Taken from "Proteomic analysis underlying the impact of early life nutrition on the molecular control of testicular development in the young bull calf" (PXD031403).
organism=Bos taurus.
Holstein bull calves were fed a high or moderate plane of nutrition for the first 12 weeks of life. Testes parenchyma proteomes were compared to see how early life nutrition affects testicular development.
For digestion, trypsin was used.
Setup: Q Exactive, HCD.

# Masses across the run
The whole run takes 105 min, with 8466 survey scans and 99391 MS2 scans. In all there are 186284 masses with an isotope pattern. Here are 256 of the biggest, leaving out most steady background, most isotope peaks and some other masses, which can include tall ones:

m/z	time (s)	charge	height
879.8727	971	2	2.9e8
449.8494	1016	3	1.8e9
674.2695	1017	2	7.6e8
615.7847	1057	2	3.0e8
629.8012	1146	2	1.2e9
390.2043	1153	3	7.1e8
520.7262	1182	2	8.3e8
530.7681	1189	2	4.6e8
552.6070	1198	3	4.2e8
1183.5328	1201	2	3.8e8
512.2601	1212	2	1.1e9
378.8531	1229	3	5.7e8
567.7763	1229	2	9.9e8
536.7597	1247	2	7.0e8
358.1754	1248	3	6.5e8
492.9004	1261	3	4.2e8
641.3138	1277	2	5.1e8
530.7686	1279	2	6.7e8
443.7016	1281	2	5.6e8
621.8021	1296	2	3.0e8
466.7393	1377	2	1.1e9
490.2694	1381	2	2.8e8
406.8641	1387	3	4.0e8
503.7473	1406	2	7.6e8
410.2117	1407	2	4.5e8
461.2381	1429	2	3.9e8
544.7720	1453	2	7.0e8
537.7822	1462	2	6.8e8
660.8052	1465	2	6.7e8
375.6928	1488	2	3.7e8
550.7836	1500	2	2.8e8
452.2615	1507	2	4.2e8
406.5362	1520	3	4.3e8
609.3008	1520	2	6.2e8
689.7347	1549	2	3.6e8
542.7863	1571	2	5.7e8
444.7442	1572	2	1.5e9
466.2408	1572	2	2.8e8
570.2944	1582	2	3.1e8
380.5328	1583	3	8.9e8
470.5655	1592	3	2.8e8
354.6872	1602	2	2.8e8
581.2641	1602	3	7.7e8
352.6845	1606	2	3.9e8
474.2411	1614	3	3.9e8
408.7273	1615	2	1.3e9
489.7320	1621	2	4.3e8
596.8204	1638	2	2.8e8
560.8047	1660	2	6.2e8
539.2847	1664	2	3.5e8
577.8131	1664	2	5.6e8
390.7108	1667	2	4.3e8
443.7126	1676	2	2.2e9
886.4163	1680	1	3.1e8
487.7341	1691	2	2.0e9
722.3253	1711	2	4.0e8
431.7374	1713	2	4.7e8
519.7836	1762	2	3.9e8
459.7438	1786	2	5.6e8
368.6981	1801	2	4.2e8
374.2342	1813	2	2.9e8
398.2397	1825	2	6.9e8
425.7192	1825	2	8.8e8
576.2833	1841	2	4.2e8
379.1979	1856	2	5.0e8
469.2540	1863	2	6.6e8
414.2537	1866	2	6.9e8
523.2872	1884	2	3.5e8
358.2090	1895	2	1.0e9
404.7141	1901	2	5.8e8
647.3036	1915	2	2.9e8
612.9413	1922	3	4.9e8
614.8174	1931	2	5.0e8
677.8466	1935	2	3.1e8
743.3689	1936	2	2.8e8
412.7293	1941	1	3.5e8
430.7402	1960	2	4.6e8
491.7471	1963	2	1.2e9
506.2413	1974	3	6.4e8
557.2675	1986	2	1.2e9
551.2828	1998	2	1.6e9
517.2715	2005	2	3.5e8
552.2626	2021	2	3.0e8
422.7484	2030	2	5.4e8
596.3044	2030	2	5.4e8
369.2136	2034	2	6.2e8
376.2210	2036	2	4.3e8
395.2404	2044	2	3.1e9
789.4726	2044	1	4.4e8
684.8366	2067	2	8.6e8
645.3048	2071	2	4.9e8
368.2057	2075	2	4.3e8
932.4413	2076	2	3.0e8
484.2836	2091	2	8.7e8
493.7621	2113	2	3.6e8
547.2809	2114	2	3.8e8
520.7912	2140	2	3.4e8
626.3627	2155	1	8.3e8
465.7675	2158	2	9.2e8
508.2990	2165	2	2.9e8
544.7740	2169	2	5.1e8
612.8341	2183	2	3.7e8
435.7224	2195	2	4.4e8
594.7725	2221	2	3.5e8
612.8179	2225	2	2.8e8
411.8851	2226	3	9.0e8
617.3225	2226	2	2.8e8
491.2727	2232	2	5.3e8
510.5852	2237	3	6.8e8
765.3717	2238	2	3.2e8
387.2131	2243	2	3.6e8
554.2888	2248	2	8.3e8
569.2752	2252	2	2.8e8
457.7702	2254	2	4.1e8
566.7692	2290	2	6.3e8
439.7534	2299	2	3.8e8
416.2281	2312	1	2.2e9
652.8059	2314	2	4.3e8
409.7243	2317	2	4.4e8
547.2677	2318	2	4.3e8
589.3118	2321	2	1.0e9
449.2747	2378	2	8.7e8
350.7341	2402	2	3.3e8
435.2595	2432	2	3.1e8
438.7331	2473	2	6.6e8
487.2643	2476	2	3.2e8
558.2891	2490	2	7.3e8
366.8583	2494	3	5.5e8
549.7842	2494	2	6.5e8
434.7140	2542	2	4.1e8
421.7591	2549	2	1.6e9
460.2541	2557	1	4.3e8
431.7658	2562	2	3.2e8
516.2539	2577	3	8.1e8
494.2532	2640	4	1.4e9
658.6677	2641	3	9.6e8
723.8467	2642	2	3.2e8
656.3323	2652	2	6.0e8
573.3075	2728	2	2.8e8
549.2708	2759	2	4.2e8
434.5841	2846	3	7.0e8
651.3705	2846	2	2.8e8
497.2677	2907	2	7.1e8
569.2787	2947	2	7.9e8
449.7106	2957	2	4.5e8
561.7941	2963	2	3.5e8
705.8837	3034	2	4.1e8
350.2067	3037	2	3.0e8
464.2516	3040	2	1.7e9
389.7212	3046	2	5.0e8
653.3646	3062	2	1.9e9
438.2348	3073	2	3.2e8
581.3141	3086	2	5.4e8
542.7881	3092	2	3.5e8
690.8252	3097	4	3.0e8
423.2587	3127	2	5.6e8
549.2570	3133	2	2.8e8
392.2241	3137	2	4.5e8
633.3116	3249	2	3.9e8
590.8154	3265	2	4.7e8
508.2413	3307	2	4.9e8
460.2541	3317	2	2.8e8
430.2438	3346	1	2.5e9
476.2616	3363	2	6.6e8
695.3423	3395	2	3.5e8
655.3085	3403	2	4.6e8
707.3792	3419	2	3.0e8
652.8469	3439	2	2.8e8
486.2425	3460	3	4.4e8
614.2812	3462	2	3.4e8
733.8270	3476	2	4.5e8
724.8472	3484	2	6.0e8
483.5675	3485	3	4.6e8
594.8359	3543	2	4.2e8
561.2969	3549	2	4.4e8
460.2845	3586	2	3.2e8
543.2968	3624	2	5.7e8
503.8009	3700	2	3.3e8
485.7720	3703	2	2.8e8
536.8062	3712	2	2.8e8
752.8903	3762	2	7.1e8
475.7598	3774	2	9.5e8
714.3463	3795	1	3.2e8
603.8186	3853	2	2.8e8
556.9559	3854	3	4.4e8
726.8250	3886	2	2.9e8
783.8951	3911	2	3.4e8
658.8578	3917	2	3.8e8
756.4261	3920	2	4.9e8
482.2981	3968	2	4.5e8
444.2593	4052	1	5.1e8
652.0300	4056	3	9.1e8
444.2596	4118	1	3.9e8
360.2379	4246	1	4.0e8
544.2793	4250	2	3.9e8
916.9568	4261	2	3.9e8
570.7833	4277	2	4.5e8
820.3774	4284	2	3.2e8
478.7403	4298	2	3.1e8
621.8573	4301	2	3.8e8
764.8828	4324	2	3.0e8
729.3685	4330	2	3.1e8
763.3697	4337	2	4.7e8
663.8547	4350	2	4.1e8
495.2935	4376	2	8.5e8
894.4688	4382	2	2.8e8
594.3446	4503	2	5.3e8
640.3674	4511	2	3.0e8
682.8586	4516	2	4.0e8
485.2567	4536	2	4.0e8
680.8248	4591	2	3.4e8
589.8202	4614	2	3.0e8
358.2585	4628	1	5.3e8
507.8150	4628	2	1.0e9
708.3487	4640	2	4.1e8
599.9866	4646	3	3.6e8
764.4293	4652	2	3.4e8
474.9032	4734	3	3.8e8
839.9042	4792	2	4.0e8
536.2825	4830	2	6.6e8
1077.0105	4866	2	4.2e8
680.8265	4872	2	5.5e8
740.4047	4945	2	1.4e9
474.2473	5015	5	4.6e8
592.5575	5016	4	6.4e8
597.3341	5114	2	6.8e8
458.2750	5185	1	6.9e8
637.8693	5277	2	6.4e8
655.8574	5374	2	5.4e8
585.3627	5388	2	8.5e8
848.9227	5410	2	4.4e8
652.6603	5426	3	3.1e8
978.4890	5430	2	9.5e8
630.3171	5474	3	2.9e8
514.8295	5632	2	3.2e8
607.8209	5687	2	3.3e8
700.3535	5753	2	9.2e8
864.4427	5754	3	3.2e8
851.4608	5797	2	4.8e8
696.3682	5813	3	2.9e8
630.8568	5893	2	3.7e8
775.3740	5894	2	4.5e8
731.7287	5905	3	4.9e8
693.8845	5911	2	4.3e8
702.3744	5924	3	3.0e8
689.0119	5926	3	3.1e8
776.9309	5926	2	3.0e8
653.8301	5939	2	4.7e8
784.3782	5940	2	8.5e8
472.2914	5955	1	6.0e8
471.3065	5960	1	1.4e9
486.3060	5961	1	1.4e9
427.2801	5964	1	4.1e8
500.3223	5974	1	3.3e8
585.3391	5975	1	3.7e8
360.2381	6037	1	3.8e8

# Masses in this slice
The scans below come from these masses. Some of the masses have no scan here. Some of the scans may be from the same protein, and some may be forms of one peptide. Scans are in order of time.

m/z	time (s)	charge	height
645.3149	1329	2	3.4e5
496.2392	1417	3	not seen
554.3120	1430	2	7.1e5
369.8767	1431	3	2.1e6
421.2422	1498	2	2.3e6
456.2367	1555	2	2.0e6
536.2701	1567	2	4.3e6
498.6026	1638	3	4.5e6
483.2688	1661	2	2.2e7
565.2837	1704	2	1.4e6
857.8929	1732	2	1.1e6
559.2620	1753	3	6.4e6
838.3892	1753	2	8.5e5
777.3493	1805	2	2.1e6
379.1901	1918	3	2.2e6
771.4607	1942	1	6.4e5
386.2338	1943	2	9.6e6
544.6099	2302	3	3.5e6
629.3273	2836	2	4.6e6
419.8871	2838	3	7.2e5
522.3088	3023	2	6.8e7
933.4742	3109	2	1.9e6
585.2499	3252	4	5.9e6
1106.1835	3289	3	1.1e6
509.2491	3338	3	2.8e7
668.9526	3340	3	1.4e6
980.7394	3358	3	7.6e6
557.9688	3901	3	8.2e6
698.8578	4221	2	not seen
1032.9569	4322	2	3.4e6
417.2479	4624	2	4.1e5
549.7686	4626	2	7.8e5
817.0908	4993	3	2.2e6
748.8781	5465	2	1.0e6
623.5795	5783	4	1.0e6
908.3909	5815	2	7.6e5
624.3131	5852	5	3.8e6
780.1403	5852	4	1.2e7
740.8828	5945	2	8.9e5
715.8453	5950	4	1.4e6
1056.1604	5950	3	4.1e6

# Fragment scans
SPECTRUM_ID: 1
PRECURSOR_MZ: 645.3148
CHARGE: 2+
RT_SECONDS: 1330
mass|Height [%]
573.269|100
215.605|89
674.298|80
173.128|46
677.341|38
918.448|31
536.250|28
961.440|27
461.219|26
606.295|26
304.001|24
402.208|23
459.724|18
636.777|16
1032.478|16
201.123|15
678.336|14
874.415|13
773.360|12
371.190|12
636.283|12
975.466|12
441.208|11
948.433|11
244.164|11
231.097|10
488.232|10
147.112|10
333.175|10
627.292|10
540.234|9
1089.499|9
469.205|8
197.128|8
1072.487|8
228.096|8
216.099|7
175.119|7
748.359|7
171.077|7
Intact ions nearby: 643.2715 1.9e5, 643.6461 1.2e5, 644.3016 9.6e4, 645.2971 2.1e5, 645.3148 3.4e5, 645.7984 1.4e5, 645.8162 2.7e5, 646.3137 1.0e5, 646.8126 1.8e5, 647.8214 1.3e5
Assignments: 147.112 [y1], 333.175 [y3], 674.298 [y6], 773.360 [y7], 874.415 [y8], 961.440 [y9], 1089.499 [y10], 201.123 [b2], 1072.487 [y10-NH3], 536.250 [y10-H2O++], 173.128 [a2]
Match: TVQSTVPEDGEK [99%]
Source protein: Dedicator of cytokinesis 11 (DOCK11, A0AAA9SFY1)

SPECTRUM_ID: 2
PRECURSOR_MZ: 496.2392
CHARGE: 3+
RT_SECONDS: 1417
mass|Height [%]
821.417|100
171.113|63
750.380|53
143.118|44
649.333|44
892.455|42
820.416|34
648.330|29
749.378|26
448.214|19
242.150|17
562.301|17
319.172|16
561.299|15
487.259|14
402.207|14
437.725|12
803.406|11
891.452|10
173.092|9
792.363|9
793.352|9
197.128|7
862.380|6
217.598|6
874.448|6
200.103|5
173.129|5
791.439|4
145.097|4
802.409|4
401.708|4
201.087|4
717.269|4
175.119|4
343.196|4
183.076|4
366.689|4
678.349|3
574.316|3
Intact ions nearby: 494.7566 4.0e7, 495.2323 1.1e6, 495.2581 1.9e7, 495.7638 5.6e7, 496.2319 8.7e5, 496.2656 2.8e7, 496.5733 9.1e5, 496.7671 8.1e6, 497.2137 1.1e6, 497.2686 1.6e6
Assignments: 574.316 [y5], 717.269 [b7]
Match: GDDKDEGPVAEQVK [60%]
Source protein: Ataxin 2 like (ATXN2L, E1BJ59), if the peptide is right
Probably co-isolated: VAATSIEGSR, charge 2, m/z 495.76; its peaks: 171.113 [b2], 175.119 [y1], 242.150 [b3], 319.172 [y3], 343.196 [b4], 448.214 [y4], 561.299 [y5], 648.330 [y6], 749.378 [y7], 820.416 [y8], 891.452 [y9]

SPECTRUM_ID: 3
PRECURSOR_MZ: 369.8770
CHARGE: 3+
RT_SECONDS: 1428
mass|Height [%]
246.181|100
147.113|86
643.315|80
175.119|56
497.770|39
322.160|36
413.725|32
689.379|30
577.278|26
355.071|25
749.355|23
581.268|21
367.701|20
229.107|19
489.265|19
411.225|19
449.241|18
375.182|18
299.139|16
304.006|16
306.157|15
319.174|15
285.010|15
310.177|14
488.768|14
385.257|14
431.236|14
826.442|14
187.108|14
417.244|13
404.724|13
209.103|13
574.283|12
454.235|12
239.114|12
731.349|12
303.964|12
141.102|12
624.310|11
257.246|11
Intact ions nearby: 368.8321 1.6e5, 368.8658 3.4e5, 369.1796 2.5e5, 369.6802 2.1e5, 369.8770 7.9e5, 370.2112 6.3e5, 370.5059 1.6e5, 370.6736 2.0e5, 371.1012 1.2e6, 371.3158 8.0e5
Assignments: 147.113 [y1], 246.181 [y2], 489.265 [y4], 689.379 [y6], 826.442 [y7], 413.725 [y7++], 449.241 [y8++], 497.770 [y9++], 404.724 [y7-H2O++], 488.768 [y9-H2O++], 306.157 [int. PAH]
Match: LPAHTVQDVK [99%]
Source protein: Progranulin (GRN, E1BHY6)

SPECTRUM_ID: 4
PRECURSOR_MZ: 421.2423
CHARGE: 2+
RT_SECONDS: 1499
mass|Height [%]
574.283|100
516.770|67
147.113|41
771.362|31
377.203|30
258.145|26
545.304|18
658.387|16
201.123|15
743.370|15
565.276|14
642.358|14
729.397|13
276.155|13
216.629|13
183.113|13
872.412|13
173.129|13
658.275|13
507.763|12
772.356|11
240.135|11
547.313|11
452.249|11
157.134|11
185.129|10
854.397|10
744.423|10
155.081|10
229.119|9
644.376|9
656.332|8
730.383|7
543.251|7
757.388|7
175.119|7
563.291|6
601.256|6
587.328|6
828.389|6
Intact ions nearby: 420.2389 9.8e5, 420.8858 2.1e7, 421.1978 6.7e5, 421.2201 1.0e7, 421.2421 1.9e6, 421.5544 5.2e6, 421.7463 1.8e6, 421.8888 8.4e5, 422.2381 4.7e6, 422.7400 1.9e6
Assignments: 147.113 [y1], 744.423 [y7], 155.081 [b2], 258.145 [y2-NH3]
Match: PGVEAIQK [55%]
Source protein: NADH-ubiquinone oxidoreductase 75 kDa subunit, mitochondrial (NDUFS1, P15690), if the peptide is right

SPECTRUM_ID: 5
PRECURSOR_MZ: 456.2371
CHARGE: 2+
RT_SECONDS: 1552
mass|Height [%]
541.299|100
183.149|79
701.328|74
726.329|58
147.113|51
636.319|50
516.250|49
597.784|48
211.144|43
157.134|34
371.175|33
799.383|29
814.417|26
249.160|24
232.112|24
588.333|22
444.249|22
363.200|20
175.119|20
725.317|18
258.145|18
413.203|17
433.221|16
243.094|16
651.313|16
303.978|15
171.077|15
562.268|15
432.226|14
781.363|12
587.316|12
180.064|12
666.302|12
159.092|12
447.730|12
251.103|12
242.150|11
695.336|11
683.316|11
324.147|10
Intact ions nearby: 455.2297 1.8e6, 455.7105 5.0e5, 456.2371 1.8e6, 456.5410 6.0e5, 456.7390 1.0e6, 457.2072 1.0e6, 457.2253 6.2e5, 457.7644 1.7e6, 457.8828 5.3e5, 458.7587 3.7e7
Assignments: 147.113 [y1], 444.249 [y4], 541.299 [y5], 701.328 [y6], 814.417 [y7], 211.144 [b2], 371.175 [b3], 636.319 [b6], 258.145 [y2-H2O], 683.316 [y6-H2O], 183.149 [a2]
Match: PLC[+57.0215]PPAEK [99%]
Source protein: Glutathione S-transferase A1 (GSTA1, Q28035)

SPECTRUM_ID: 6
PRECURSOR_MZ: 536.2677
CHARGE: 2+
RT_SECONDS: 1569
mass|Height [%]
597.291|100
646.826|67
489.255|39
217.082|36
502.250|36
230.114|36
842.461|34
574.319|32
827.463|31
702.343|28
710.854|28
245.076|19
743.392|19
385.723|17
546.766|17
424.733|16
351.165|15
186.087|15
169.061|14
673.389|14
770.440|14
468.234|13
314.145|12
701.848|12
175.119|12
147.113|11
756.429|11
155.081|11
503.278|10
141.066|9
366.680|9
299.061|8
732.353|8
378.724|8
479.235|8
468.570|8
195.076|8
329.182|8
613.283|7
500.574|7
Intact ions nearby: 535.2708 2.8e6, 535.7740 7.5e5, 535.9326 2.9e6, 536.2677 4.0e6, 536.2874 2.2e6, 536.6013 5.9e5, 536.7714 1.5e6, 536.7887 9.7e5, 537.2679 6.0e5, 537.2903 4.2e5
Assignments: 147.113 [y1], 503.278 [y4], 574.319 [y5], 673.389 [y6], 770.440 [y7], 385.723 [y7++], 827.463 [y8], 245.076 [b2], 217.082 [a2]
Match: DEGPVAEQVK [99%]
Source protein: Ataxin 2 like (ATXN2L, E1BJ59)

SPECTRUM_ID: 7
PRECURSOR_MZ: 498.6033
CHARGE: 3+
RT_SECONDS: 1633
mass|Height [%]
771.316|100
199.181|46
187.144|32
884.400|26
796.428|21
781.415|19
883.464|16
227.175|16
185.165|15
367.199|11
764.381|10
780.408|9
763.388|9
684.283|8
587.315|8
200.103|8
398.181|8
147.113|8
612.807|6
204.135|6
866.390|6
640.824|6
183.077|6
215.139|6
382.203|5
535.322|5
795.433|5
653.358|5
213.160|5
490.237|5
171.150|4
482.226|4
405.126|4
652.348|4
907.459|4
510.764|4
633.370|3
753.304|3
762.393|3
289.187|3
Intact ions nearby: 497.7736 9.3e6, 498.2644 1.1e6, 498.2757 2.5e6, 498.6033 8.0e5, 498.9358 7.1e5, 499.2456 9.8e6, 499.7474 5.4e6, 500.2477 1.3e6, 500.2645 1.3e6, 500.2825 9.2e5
Assignments: 147.113 [y1], 289.187 [y3], 612.807 [y11++], 883.464 [y8-H2O], 171.150 [a2]
Match: VVAPPEPEKEEAAK [60%]
Source protein: Cell cycle and apoptosis regulator 2 (CCAR2, A0AAA9T525), if the peptide is right

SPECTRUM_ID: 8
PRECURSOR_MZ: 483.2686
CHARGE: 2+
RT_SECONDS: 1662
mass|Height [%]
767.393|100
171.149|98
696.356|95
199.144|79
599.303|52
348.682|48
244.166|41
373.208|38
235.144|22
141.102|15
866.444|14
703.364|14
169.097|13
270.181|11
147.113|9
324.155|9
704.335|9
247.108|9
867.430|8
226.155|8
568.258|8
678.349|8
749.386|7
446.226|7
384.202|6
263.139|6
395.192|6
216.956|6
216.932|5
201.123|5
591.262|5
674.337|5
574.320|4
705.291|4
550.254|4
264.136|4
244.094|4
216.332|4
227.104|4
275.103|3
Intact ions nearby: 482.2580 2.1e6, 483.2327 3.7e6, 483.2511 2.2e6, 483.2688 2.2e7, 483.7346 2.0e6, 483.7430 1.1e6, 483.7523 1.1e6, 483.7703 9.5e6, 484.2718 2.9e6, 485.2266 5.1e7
Assignments: 147.113 [y1], 373.208 [y3], 599.303 [y5], 696.356 [y6], 348.682 [y6++], 767.393 [y7], 384.202 [y7++], 199.144 [b2], 270.181 [b3], 678.349 [y6-H2O], 749.386 [y7-H2O], 171.149 [a2], 141.102 [int. AP-CO], 169.097 [int. AP], 227.104 [int. PE], 324.155 [int. PPE], 395.192 [int. APPE], 550.254 [int. PPEPE]
Match: VVAPPEPEK [99%]
Source protein: Cell cycle and apoptosis regulator 2 (CCAR2, A0AAA9T525)

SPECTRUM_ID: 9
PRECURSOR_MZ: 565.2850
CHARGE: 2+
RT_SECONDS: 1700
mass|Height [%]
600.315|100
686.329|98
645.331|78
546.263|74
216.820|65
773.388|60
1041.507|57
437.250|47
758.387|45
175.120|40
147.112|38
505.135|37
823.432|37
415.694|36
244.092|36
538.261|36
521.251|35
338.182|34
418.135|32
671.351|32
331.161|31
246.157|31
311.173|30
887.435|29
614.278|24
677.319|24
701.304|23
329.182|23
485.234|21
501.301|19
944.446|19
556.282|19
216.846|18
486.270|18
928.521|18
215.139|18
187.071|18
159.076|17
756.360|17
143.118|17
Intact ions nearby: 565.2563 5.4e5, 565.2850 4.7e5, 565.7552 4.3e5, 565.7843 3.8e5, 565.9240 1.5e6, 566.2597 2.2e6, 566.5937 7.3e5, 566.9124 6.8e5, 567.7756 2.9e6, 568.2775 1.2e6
Assignments: 175.120 [y1], 246.157 [y2], 546.263 [y5], 645.331 [y6], 773.388 [y7], 187.071 [b2], 244.092 [b3], 485.234 [b5], 756.360 [y7-NH3], 521.251 [y10-NH3++], 159.076 [a2], 556.282 [p-H2O++]
Match: ADGLQVGQDAR [99%]
Source protein: Ataxin 2 like (ATXN2L, E1BJ59)

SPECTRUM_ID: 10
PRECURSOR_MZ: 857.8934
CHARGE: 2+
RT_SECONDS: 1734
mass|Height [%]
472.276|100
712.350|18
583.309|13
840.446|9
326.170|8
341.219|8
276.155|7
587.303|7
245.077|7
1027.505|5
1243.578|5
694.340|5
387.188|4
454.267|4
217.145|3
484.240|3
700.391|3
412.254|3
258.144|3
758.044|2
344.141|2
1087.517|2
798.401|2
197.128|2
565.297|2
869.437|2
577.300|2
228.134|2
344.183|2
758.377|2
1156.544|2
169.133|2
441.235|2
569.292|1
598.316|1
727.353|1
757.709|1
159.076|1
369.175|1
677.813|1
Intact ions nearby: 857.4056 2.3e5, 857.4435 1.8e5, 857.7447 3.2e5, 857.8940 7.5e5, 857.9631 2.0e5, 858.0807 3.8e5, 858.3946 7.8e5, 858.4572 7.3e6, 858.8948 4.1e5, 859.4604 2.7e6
Assignments: 341.219 [y3], 412.254 [y4], 598.316 [y6], 727.353 [y7], 798.401 [y8], 869.437 [y9], 1027.505 [y11], 1156.544 [y12], 1243.578 [y13], 245.077 [b2], 344.141 [b3], 677.813 [y14-NH3++]
Match: DEVQSEGTAAEADAPPK [99%]
Source protein: Cell cycle and apoptosis regulator 2 (CCAR2, A0AAA9T525)

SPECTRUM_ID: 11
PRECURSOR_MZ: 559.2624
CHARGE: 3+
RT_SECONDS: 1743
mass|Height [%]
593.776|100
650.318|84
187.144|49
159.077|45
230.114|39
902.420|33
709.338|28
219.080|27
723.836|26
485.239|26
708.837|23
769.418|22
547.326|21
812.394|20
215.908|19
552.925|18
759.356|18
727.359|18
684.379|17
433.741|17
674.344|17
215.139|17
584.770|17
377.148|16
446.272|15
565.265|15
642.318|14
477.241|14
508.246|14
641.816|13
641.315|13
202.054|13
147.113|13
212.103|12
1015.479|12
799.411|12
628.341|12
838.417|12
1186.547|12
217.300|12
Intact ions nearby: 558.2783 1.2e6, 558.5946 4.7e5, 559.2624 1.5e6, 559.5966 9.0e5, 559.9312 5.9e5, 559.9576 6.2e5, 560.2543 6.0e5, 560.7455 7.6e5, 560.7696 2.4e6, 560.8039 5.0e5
Assignments: 446.272 [y4], 547.326 [y5], 684.379 [y6], 799.411 [y7], 1015.479 [y9], 508.246 [y9++], 565.265 [y10++], 1186.547 [y11], 593.776 [y11++], 650.318 [y12++], 723.836 [y13++], 759.356 [y14++], 159.077 [b2], 230.114 [b3], 377.148 [b4], 584.770 [y11-H2O++], 641.315 [y12-H2O++], 727.359 [y14-CH4SO++], 212.103 [b3-H2O], 219.080 [int. AM[+15.9949]], 641.816 [y12-H2O++ isotope], 642.318 [y12-H2O++ 2nd isotope]
Match: SAAM[+15.9949]LGNSEDHTALSR [99%]
Source protein: Sorting nexin-2 (SNX2, Q2TBW7)

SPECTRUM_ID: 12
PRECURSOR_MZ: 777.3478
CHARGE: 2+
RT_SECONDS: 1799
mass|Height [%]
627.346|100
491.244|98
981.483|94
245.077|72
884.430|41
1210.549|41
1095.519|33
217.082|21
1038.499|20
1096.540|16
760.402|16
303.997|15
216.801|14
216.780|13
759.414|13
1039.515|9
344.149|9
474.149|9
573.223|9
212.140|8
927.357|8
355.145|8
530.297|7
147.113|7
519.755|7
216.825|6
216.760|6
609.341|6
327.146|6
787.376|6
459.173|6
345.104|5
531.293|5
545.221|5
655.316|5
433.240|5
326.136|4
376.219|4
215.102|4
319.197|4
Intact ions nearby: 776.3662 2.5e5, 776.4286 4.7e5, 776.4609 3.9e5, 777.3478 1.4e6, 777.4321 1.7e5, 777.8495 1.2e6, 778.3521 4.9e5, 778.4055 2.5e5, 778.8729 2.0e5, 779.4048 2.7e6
Assignments: 147.113 [y1], 319.197 [y3], 376.219 [y4], 433.240 [y5], 530.297 [y6], 627.346 [y7], 787.376 [y8], 884.430 [y9], 981.483 [y10], 491.244 [y10++], 1038.499 [y11], 519.755 [y11++], 1095.519 [y12], 1210.549 [y13], 655.316 [y14++], 245.077 [b2], 344.149 [b3], 459.173 [b4], 927.357 [b9], 609.341 [y7-H2O], 326.136 [b3-H2O], 217.082 [a2], 215.102 [int. VD], 355.145 [int. PPC[+57.0215]]
Match: DEVDGGPPC[+57.0215]PPGGTAK [99%]
Source protein: Cell cycle control protein 50A (TMEM30A, Q17QL5)

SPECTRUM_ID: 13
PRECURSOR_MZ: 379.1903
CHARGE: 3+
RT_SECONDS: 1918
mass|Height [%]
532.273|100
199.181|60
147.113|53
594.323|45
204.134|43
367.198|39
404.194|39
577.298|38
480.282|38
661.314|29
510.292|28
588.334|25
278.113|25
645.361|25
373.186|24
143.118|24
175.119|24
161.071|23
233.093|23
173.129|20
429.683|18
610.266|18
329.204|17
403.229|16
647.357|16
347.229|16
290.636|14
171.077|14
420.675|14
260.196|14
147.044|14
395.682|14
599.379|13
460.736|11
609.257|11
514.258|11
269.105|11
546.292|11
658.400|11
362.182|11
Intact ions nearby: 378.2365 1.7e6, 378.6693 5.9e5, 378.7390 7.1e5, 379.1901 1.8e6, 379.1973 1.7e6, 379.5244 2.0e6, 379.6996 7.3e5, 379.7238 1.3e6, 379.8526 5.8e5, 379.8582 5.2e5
Assignments: 147.113 [y1], 260.196 [y2], 347.229 [y3], 510.292 [y4], 647.357 [y5], 404.194 [y6++], 460.736 [y7++], 395.682 [y6-NH3++], 429.683 [b7-H2O++], 373.186 [p-H2O+++]
Match: QSLC[+57.0215]HYSLK [99%]
Source protein: Protein O-glucosyltransferase 2 (POGLUT2, A0AAA9SME9)

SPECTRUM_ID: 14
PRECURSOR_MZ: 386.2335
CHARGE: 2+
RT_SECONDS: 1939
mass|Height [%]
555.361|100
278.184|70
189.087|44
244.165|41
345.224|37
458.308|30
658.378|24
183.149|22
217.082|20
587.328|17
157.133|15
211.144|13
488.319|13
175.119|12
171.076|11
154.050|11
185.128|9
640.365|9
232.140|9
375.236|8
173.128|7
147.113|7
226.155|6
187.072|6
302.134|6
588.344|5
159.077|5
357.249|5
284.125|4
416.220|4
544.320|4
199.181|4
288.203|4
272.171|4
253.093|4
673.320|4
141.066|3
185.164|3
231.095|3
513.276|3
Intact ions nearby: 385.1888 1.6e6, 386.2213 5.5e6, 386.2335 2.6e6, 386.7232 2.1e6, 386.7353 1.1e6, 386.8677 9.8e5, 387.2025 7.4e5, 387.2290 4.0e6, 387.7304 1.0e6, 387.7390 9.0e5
Assignments: 147.113 [y1], 244.165 [y2], 357.249 [y3], 658.378 [y6], 185.128 [b2], 226.155 [y2-H2O], 640.365 [y6-H2O], 157.133 [a2], 284.125 [int. ATE-H2O], 302.134 [int. ATE]
Match: IATEIPK [99%]
Source protein: Protein O-glucosyltransferase 2 (POGLUT2, A0AAA9SME9)

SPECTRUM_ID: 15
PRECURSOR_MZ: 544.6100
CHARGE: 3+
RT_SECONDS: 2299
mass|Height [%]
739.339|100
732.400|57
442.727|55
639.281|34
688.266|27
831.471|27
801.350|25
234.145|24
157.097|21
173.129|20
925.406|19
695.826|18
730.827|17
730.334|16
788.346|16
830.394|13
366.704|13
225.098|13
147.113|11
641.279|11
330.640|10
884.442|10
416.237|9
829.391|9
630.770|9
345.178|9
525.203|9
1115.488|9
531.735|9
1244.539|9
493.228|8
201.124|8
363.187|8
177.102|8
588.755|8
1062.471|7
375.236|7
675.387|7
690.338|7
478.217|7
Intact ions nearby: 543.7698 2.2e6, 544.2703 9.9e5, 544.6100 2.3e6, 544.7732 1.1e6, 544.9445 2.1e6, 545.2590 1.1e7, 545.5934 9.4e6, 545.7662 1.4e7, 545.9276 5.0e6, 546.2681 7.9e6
Assignments: 375.236 [y3], 675.387 [y5], 732.400 [y6], 366.704 [y6++], 831.471 [y7], 416.237 [y7++], 225.098 [b2], 525.203 [b5], 688.266 [b6], 801.350 [b7]
Match: SHGQDYLVGNK[+58.0055]LSR [70%]
Source protein: Glutathione S-transferase A1 (GSTA1, Q28035), if the peptide is right

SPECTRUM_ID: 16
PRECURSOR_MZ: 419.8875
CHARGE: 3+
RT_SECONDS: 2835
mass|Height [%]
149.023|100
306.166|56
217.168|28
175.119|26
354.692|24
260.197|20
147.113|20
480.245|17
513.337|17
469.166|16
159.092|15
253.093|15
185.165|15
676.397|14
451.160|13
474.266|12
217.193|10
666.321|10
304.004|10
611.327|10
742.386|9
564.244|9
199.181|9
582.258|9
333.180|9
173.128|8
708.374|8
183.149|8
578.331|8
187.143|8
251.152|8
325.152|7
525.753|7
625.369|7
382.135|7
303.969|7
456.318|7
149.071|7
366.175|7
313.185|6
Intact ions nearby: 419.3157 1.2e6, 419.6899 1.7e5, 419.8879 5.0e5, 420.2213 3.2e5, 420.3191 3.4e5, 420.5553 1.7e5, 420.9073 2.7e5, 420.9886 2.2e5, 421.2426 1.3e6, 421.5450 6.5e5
Assignments: 147.113 [y1], 456.318 [y4], 513.337 [y5], 676.397 [y6], 253.093 [b2], 382.135 [b3], 469.166 [b4], 582.258 [b5], 451.160 [b4-H2O], 564.244 [b5-H2O]
Match: HDESLYGPIVK [99%]
Source protein: Protein O-glucosyltransferase 2 (POGLUT2, A0AAA9SME9)

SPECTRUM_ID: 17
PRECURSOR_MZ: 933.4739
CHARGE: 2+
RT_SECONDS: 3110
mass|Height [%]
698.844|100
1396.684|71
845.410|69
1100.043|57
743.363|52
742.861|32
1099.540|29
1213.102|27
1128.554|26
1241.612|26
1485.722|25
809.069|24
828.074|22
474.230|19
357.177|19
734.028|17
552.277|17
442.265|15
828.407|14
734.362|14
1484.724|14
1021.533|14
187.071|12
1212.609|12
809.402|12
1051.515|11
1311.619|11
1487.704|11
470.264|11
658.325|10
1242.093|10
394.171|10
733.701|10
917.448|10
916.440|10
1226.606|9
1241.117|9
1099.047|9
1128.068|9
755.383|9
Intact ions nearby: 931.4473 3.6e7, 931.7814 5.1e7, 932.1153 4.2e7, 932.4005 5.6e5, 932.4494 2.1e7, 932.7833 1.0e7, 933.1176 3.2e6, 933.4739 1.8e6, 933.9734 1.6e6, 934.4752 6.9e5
Assignments: 470.264 [b4], 1396.684 [b11], 698.844 [b11++]
Match: EALRWDAPWRDPTPR [60%]
Source protein: Progranulin (GRN, E1BHY6), if the peptide is right

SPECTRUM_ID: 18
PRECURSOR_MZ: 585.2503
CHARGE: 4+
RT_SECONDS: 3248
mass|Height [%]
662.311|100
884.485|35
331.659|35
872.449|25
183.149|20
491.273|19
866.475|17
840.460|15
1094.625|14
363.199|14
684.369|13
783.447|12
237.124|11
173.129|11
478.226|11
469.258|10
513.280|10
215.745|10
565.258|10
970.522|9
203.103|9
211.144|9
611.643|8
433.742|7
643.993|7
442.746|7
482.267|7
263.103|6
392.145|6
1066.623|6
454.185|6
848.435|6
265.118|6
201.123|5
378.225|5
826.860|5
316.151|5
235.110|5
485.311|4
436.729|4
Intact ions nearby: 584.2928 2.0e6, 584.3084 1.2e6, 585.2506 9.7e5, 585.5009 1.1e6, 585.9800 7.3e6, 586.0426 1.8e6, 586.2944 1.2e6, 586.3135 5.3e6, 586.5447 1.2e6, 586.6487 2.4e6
Assignments: none made
Match: no confident match
Some peaks fit a peptide that may have been co-isolated: IGRIEDVTPIPSDSTR, charge 3, m/z 585.98; its peaks: 363.199 [y3], 478.226 [y4], 565.258 [y5], 662.311 [y6], 684.369 [b6], 872.449 [y8], 884.485 [b8], 1094.625 [b10]

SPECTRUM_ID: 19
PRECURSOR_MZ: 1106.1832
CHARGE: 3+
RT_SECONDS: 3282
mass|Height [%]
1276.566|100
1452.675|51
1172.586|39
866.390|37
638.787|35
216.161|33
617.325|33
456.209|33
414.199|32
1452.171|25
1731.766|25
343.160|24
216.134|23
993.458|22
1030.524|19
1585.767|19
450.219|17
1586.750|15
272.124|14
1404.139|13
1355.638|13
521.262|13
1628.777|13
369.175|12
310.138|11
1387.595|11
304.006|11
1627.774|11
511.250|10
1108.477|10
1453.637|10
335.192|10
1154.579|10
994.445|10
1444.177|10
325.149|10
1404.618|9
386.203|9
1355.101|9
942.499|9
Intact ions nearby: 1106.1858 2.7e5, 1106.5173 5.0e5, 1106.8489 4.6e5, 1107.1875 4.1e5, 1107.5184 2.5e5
Assignments: 335.192 [y3], 450.219 [y4], 521.262 [y5], 993.458 [y10], 1108.477 [y11], 1276.566 [y13], 638.787 [y13++], 1404.618 [y14], 1731.766 [y17], 866.390 [y17++], 1355.101 [y26++], 1452.171 [y28++], 272.124 [b3], 343.160 [b4], 414.199 [b5], 511.250 [b6], 1030.524 [b11], 1585.767 [b16], 216.134 [y2-H2O], 1387.595 [y14-NH3], 325.149 [b4-H2O], 386.203 [a5], 369.175 [int. EAAP], 456.209 [int. PTEQ], 617.325 [int. PPPPEV], 1452.675 [y28++ isotope]
Match: AAEAAPPPPEVPVETEPTEQPADGSEQAADTSK [90%]
Source protein: Cell cycle and apoptosis regulator 2 (CCAR2, A0AAA9T525)

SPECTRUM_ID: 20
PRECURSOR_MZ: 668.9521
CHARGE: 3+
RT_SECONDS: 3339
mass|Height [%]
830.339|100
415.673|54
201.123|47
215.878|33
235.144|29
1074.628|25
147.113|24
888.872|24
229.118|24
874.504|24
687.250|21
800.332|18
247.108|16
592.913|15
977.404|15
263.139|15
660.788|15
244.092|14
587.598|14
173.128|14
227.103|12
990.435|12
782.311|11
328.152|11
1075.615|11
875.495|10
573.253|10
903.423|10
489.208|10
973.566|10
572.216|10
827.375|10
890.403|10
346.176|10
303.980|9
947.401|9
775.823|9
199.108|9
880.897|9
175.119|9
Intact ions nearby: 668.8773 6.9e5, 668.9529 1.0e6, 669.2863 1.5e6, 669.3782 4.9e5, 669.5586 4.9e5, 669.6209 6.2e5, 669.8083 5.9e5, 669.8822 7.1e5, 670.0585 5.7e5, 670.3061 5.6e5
Assignments: 175.119 [y1], 573.253 [y4], 830.339 [y6], 415.673 [y6++], 977.404 [y7], 489.208 [y7++], 775.823 [y12++], 888.872 [y14++], 592.913 [y14+++], 229.118 [b2], 800.332 [b7], 201.123 [a2], 199.108 [int. EP-CO], 227.103 [int. EP], 328.152 [int. PET], 572.216 [int. PETED], 687.250 [int. PETEDD]
Match: VEPETEDDLFPC[+57.0215]TC[+57.0215]HR [99%]
Source protein: Protein O-glucosyltransferase 2 (POGLUT2, A0AAA9SME9)

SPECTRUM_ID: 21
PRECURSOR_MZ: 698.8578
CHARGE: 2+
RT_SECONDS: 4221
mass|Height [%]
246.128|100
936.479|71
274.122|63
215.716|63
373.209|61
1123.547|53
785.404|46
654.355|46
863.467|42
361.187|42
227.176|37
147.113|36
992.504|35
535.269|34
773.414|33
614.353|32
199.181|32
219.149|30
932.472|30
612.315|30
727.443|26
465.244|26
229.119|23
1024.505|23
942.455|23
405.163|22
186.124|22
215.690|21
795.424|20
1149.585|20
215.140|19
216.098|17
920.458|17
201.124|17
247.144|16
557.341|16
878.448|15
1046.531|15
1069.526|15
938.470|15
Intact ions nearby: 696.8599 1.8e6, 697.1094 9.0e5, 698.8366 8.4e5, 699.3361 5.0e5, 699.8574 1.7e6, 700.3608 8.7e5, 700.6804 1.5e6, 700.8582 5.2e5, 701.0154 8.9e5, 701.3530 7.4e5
Assignments: 147.113 [y1], 373.209 [y3], 785.404 [y7], 932.472 [y8], 1069.526 [y9], 535.269 [y9++], 229.119 [b2], 465.244 [b4], 612.315 [b5], 1024.505 [b9], 201.124 [a2]
Match: DLVHFPTVDPEK [99%]
Source protein: Protein O-glucosyltransferase 2 (POGLUT2, A0AAA9SME9)
Probably co-isolated: C[+57.0215]LMEGAGDVAFVK, charge 2, m/z 698.83; its peaks: 274.122 [b2], 405.163 [b3], 863.467 [y9], 992.504 [y10], 1123.547 [y11]

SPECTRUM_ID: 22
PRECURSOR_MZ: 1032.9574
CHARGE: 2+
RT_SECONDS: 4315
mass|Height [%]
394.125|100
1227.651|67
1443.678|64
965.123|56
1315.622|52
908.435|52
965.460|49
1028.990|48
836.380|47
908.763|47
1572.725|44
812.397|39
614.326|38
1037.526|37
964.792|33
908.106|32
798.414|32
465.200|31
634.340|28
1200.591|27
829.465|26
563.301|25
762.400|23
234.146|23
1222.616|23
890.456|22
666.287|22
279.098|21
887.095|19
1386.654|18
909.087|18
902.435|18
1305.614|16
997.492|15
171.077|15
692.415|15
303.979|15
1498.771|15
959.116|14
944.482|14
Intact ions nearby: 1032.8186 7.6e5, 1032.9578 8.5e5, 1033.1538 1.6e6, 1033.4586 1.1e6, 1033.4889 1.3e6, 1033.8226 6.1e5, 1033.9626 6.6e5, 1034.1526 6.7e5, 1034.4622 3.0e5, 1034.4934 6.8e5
Assignments: 234.146 [y2], 563.301 [y5], 634.340 [y6], 762.400 [y7], 890.456 [y8], 1037.526 [y9], 1200.591 [y10], 1315.622 [y11], 1386.654 [y12], 1443.678 [y13], 1572.725 [y14], 279.098 [b2], 394.125 [b3]
Match: YDDVEGAN[+0.9840]YFQQASELSK [99%]
Source protein: NADH-ubiquinone oxidoreductase 75 kDa subunit, mitochondrial (NDUFS1, P15690)

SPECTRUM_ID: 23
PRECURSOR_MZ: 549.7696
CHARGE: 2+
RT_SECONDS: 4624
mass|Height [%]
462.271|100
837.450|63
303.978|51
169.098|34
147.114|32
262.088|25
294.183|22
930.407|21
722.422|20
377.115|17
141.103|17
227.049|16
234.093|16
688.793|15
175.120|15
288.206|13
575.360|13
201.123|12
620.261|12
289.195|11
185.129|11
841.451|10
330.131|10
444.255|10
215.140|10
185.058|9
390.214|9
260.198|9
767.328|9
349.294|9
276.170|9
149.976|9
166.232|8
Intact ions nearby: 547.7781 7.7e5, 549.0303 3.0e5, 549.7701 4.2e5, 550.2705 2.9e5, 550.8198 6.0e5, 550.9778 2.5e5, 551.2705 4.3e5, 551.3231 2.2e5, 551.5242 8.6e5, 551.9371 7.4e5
Assignments: 147.114 [y1], 294.183 [y2], 462.271 [y4], 575.360 [y5], 722.422 [y6], 837.450 [y7], 262.088 [b2], 377.115 [b3], 276.170 [y2-H2O], 234.093 [a2], 141.103 [int. PA-CO], 169.098 [int. PA]
Match: TC[+57.0215]DFLPAFK [99%]
Source protein: Serpin B8 (SERPINB8, Q5BIR5)

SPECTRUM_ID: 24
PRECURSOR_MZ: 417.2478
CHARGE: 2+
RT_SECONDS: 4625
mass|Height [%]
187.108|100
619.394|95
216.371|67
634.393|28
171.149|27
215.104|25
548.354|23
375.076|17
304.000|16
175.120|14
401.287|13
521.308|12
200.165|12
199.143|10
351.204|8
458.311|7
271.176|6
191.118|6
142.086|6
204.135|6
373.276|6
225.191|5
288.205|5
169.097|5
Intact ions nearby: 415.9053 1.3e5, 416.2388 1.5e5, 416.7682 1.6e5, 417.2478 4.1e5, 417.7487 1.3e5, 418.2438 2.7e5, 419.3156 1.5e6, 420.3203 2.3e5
Assignments: 175.120 [y1], 288.205 [y2], 401.287 [y3], 548.354 [y4], 619.394 [y5], 215.104 [b2], 271.176 [y2-NH3], 187.108 [a2]
Match: DVAFLLR [99%]
Source protein: Arylsulfatase K (ARSK, Q148F3)

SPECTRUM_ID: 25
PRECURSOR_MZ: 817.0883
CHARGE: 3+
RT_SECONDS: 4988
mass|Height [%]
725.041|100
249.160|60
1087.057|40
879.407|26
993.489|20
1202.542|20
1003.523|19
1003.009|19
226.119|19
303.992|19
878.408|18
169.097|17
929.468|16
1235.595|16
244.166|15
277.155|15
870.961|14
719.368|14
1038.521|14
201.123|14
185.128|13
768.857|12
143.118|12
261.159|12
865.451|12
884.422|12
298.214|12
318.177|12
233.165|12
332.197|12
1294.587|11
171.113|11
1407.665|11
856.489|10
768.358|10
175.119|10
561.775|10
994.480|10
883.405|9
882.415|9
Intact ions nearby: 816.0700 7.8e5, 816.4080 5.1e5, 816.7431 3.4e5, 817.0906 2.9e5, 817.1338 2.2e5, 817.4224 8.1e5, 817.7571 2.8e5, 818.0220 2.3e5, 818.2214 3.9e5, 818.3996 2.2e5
Assignments: 261.159 [y2], 318.177 [y3], 993.489 [y9], 929.468 [y16++], 1003.009 [y17++], 1038.521 [y18++], 1087.057 [y19++], 725.041 [y19+++], 277.155 [b2], 994.480 [y17-NH3++], 249.160 [a2]
Match: YLPAFENVLK[+57.0215]SHGQDYLVGNK [30%]; YLPAFENVLKSH[+57.0215]GQDYLVGNK [5%]
Source protein: Glutathione S-transferase A1 (GSTA1, Q28035), if the peptide is right

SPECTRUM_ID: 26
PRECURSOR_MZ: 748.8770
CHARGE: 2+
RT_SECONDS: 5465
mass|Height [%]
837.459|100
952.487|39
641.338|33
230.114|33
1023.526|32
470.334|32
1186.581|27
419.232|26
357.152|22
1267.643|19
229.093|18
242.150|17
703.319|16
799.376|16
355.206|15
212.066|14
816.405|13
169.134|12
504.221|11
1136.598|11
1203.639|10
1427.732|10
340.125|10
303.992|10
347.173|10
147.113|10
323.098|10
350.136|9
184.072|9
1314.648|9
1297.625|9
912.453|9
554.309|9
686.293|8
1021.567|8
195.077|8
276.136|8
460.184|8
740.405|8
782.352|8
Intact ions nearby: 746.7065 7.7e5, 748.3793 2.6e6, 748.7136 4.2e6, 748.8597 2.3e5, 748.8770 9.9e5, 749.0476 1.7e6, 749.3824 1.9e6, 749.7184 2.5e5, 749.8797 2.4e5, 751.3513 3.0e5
Assignments: 147.113 [y1], 470.334 [y4], 1021.567 [y9], 1136.598 [y10], 1267.643 [y11], 230.114 [b2], 1203.639 [y11-CH4SO]
Match: TQMDGM[+15.9949]SFLPILK [90%]
Source protein: N-acetylglucosamine-6-sulfatase (GNS, Q1LZH9)

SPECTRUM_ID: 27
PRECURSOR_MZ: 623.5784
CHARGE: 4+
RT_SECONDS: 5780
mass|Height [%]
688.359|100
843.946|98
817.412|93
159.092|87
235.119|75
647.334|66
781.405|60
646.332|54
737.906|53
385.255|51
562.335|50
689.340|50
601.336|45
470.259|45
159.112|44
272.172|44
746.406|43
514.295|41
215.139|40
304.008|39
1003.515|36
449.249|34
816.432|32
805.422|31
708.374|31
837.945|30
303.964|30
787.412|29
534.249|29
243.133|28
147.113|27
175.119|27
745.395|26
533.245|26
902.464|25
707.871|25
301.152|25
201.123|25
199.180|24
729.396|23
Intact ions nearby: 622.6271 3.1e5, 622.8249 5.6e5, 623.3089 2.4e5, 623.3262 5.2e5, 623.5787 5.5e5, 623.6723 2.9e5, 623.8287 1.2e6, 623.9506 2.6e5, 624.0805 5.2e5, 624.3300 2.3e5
Assignments: 175.119 [y1], 272.172 [y2], 385.255 [y3], 514.295 [y4], 601.336 [y5], 688.359 [y6], 817.412 [y7], 737.906 [y12++], 843.946 [y14++], 235.119 [b2], 449.249 [b4], 562.335 [b5], 805.422 [b7], 902.464 [b8], 707.871 [b12++], 781.405 [b13++], 837.945 [b14++], 729.396 [y12-NH3++], 787.412 [b7-H2O], 215.139 [int. TL], 243.133 [int. LE], 470.259 [int. LLQD], 708.374 [b12++ isotope]
Match: HPTLLQDPDLRQFLESSELPR [99%]
Source protein: Sorting nexin-2 (SNX2, Q2TBW7)

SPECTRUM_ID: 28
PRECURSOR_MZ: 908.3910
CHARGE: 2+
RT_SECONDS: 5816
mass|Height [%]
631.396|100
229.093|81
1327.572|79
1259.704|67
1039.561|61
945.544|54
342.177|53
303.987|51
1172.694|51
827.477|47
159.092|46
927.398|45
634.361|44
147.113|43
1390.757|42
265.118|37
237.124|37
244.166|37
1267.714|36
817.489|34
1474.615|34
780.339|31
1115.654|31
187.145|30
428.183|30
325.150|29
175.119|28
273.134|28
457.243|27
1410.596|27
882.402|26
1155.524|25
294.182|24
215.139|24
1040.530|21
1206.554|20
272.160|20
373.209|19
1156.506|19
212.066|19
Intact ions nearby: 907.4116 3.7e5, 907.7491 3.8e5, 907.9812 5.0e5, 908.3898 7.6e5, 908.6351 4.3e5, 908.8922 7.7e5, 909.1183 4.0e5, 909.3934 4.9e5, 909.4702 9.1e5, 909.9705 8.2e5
Assignments: 147.113 [y1], 294.182 [y2], 457.243 [y3], 780.339 [y5], 927.398 [y6], 1155.524 [y8], 1327.572 [y10], 1474.615 [y11], 229.093 [b2], 342.177 [b3], 1410.596 [y11-CH4SO], 212.066 [b2-NH3], 325.150 [b3-NH3]
Match: NNLM[+15.9949]GDDIFC[+57.0215]YYFK [99%]
Source protein: Protein O-glucosyltransferase 2 (POGLUT2, A0AAA9SME9)

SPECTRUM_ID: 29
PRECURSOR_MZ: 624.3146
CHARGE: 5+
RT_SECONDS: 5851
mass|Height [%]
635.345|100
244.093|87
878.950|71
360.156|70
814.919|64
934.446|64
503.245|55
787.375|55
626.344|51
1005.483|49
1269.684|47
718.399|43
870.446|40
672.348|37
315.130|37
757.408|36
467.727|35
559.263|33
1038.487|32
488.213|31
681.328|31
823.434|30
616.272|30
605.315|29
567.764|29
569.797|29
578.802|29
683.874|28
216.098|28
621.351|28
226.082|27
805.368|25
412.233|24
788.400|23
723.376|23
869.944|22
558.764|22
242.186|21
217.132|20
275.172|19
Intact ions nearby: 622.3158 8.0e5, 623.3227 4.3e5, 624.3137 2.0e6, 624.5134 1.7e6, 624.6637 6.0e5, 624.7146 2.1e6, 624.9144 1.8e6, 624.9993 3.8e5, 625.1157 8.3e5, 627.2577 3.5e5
Assignments: 275.172 [y3], 412.233 [y4], 559.263 [y5], 672.348 [y6], 787.375 [y7], 934.446 [y8], 467.727 [y8++], 1005.483 [y9], 503.245 [y9++], 567.764 [y10++], 681.328 [y12++], 242.186 [b2], 578.802 [b10++], 1269.684 [b11], 635.345 [b11++], 683.874 [b12++], 757.408 [b13++], 814.919 [b14++], 878.950 [b15++], 723.376 [y7-CH4SO], 870.446 [y8-CH4SO], 558.764 [y10-H2O++], 616.272 [y11-NH3++], 569.797 [b10-H2O++], 626.344 [b11-H2O++], 869.944 [b15-H2O++], 216.098 [int. DQ-CO], 244.093 [int. DQ], 315.130 [int. NEA], 360.156 [int. PFD], 488.213 [int. PFDQ]
Match: IKVDEFVTHSLPFDQINEAFDLM[+15.9949]HAGK [99%]
Source protein: Alcohol dehydrogenase class-3 (ADH5, Q3ZC42)

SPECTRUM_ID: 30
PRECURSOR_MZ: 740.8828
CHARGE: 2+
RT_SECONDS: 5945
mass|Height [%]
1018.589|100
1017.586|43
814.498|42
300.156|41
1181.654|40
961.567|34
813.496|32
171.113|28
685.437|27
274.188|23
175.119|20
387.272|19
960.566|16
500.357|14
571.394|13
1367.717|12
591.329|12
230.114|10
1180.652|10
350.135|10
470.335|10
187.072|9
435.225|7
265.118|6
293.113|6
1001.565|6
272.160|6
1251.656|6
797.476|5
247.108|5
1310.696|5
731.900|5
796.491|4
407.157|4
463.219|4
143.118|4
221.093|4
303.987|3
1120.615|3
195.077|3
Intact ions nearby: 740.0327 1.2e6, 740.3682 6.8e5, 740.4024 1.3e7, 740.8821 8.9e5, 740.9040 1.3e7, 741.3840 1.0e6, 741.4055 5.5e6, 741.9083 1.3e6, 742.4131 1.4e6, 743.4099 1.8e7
Relative to scan 26, the neutral mass is about 15.99 Da lighter. The peaks in common include that scan's b2 and y4. Shifted by that mass: that scan's y10 to 1120.615, y11 to 1251.656.
Assignments: 470.335 [y4], 1120.615 [y10], 1251.656 [y11], 230.114 [b2]
Match: TQMDGMSFLPILK [65%]
Source protein: N-acetylglucosamine-6-sulfatase (GNS, Q1LZH9), if the peptide is right
Probably co-isolated: LGEYGFQNALIVR, charge 2, m/z 740.40; its peaks: 171.113 [b2], 175.119 [y1], 274.188 [y2], 300.156 [b3], 387.272 [y3], 463.219 [b4], 500.357 [y4], 571.394 [y5], 685.437 [y6], 813.496 [y7], 960.566 [y8], 1017.586 [y9], 1180.652 [y10]

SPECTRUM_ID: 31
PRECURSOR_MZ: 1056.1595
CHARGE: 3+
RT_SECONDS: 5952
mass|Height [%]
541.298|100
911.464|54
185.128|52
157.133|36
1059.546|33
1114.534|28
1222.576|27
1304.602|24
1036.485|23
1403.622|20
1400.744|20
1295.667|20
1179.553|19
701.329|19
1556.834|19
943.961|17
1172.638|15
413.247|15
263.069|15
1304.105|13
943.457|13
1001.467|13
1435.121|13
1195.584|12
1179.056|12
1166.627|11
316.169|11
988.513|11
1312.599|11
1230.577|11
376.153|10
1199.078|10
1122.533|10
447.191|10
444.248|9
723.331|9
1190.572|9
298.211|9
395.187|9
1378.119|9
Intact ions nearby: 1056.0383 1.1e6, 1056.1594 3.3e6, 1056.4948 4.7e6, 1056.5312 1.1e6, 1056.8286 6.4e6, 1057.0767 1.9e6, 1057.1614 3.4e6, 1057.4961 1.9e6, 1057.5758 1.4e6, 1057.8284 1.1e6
Against scan 5, this peptide measures about 2255.00 Da heavier. Shared peaks include scan 5's y4, y5 and y6.
Assignments: 444.248 [y4], 541.298 [y5], 701.329 [y6], 911.464 [y8], 1195.584 [y10], 943.457 [y16++], 1036.485 [y18++], 1114.534 [y20++], 1179.056 [y21++], 1222.576 [y22++], 1304.105 [y23++], 1435.121 [y25++], 185.128 [b2], 298.211 [b3], 413.247 [b4], 723.331 [b6], 1190.572 [y22-CH4SO++], 1304.602 [b23-H2O++], 157.133 [a2], 263.069 [int. DM[+15.9949]], 376.153 [int. IDM[+15.9949]], 943.961 [y16++ isotope], 1179.553 [y21++ isotope]
Match: ALIDM[+15.9949]YSEGVADLGEMIM[+15.9949]HFPLC[+57.0215]PPAEK [55%]; ALIDM[+15.9949]YSEGVADLGEM[+15.9949]IMHFPLC[+57.0215]PPAEK [40%]
Source protein: Glutathione S-transferase A1 (GSTA1, Q28035)

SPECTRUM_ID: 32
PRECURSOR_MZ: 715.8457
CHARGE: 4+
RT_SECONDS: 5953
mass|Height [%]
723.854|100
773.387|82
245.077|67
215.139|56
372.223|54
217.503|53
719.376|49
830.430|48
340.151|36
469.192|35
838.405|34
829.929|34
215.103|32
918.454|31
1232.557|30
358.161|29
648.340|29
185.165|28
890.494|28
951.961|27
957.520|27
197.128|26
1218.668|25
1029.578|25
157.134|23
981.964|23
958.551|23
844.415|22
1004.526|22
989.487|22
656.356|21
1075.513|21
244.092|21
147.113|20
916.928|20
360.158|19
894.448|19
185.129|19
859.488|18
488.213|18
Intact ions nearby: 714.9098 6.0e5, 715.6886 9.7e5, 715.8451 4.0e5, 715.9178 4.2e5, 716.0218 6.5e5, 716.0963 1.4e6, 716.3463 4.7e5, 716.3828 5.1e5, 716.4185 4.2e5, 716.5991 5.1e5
Assignments: 147.113 [y1], 656.356 [y6], 918.454 [y8], 989.487 [y9], 916.928 [y16++], 215.103 [b2]
Match: VDEFVTHSLPFDQINEAFDLMHAGK [90%]
Source protein: Alcohol dehydrogenase class-3 (ADH5, Q3ZC42)

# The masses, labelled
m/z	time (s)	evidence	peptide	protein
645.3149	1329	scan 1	TVQSTVPEDGEK	DOCK11
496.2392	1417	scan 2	GDDKDEGPVAEQVK (uncertain)	ATXN2L, if the peptide is right
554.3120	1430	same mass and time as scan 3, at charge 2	LPAHTVQDVK	GRN
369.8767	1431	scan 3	LPAHTVQDVK	GRN
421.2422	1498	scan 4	PGVEAIQK (uncertain)	NDUFS1, if the peptide is right
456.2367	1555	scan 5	PLC[+57.0215]PPAEK	GSTA1
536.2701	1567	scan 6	DEGPVAEQVK	ATXN2L
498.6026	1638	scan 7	VVAPPEPEKEEAAK (uncertain)	CCAR2, if the peptide is right
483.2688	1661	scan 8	VVAPPEPEK	CCAR2
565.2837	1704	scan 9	ADGLQVGQDAR	ATXN2L
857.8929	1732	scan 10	DEVQSEGTAAEADAPPK	CCAR2
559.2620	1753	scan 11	SAAM[+15.9949]LGNSEDHTALSR	SNX2
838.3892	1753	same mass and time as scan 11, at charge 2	SAAM[+15.9949]LGNSEDHTALSR	SNX2
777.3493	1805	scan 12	DEVDGGPPC[+57.0215]PPGGTAK	TMEM30A
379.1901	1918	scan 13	QSLC[+57.0215]HYSLK	POGLUT2
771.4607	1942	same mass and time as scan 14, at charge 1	IATEIPK	POGLUT2
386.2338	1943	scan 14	IATEIPK	POGLUT2
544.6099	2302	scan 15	SHGQDYLVGNK[+58.0055]LSR (uncertain)	GSTA1, if the peptide is right
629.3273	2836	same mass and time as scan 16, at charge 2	HDESLYGPIVK	POGLUT2
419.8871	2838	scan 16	HDESLYGPIVK	POGLUT2
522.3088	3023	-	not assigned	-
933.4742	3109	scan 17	EALRWDAPWRDPTPR (uncertain)	GRN, if the peptide is right
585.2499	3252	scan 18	not assigned	-
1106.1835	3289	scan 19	AAEAAPPPPEVPVETEPTEQPADGSEQAADTSK	CCAR2
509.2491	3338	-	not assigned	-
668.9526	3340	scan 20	VEPETEDDLFPC[+57.0215]TC[+57.0215]HR	POGLUT2
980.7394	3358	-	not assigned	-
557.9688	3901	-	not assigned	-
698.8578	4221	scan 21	DLVHFPTVDPEK	POGLUT2
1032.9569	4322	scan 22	YDDVEGAN[+0.9840]YFQQASELSK	NDUFS1
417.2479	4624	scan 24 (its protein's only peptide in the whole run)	DVAFLLR	ARSK (rests on one peptide)
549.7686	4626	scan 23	TC[+57.0215]DFLPAFK	SERPINB8
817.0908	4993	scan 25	YLPAFENVLK[+57.0215]SHGQDYLVGNK (only a guess)	GSTA1, if the peptide is right
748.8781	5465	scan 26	TQMDGM[+15.9949]SFLPILK	GNS
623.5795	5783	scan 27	HPTLLQDPDLRQFLESSELPR	SNX2
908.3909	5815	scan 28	NNLM[+15.9949]GDDIFC[+57.0215]YYFK	POGLUT2
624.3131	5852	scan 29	IKVDEFVTHSLPFDQINEAFDLM[+15.9949]HAGK	ADH5
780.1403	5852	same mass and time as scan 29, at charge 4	IKVDEFVTHSLPFDQINEAFDLM[+15.9949]HAGK	ADH5
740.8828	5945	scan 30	TQMDGMSFLPILK (uncertain)	GNS, if the peptide is right
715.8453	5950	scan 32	VDEFVTHSLPFDQINEAFDLMHAGK	ADH5
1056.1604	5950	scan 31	ALIDM[+15.9949]YSEGVADLGEMIM[+15.9949]HFPLC[+57.0215]PPAEK (site uncertain)	GSTA1

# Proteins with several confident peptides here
- Scans 5 and 31: 2 peptides of Glutathione S-transferase A1 (GSTA1, Q28035). These scans cover residues 90-117 of its 222 residues. Scans 15 and 25 may belong here too.
- Scans 6 and 9: 2 peptides of Ataxin 2 like (ATXN2L, E1BJ59). These scans cover residues 647-656 and 1063-1073 of its 1078 residues. Scan 2 may belong here too.
- Scans 8, 10 and 19: 3 peptides of Cell cycle and apoptosis regulator 2 (CCAR2, A0AAA9T525). These scans cover residues 447-479, 566-574 and 593-609 of its 946 residues. Scan 7 may belong here too.
- Scans 11 and 27: 2 peptides of Sorting nexin-2 (SNX2, Q2TBW7). These scans cover residues 249-269 and 347-362 of its 519 residues.
- Scans 13, 14, 16, 20, 21 and 28: 6 peptides of Protein O-glucosyltransferase 2 (POGLUT2, A0AAA9SME9). These scans cover residues 163-181, 187-195, 342-352, 445-458 and 480-495 of its 550 residues.
- Scans 29 and 32: 2 peptides of Alcohol dehydrogenase class-3 (ADH5, Q3ZC42). These scans cover residues 340-366 of its 374 residues.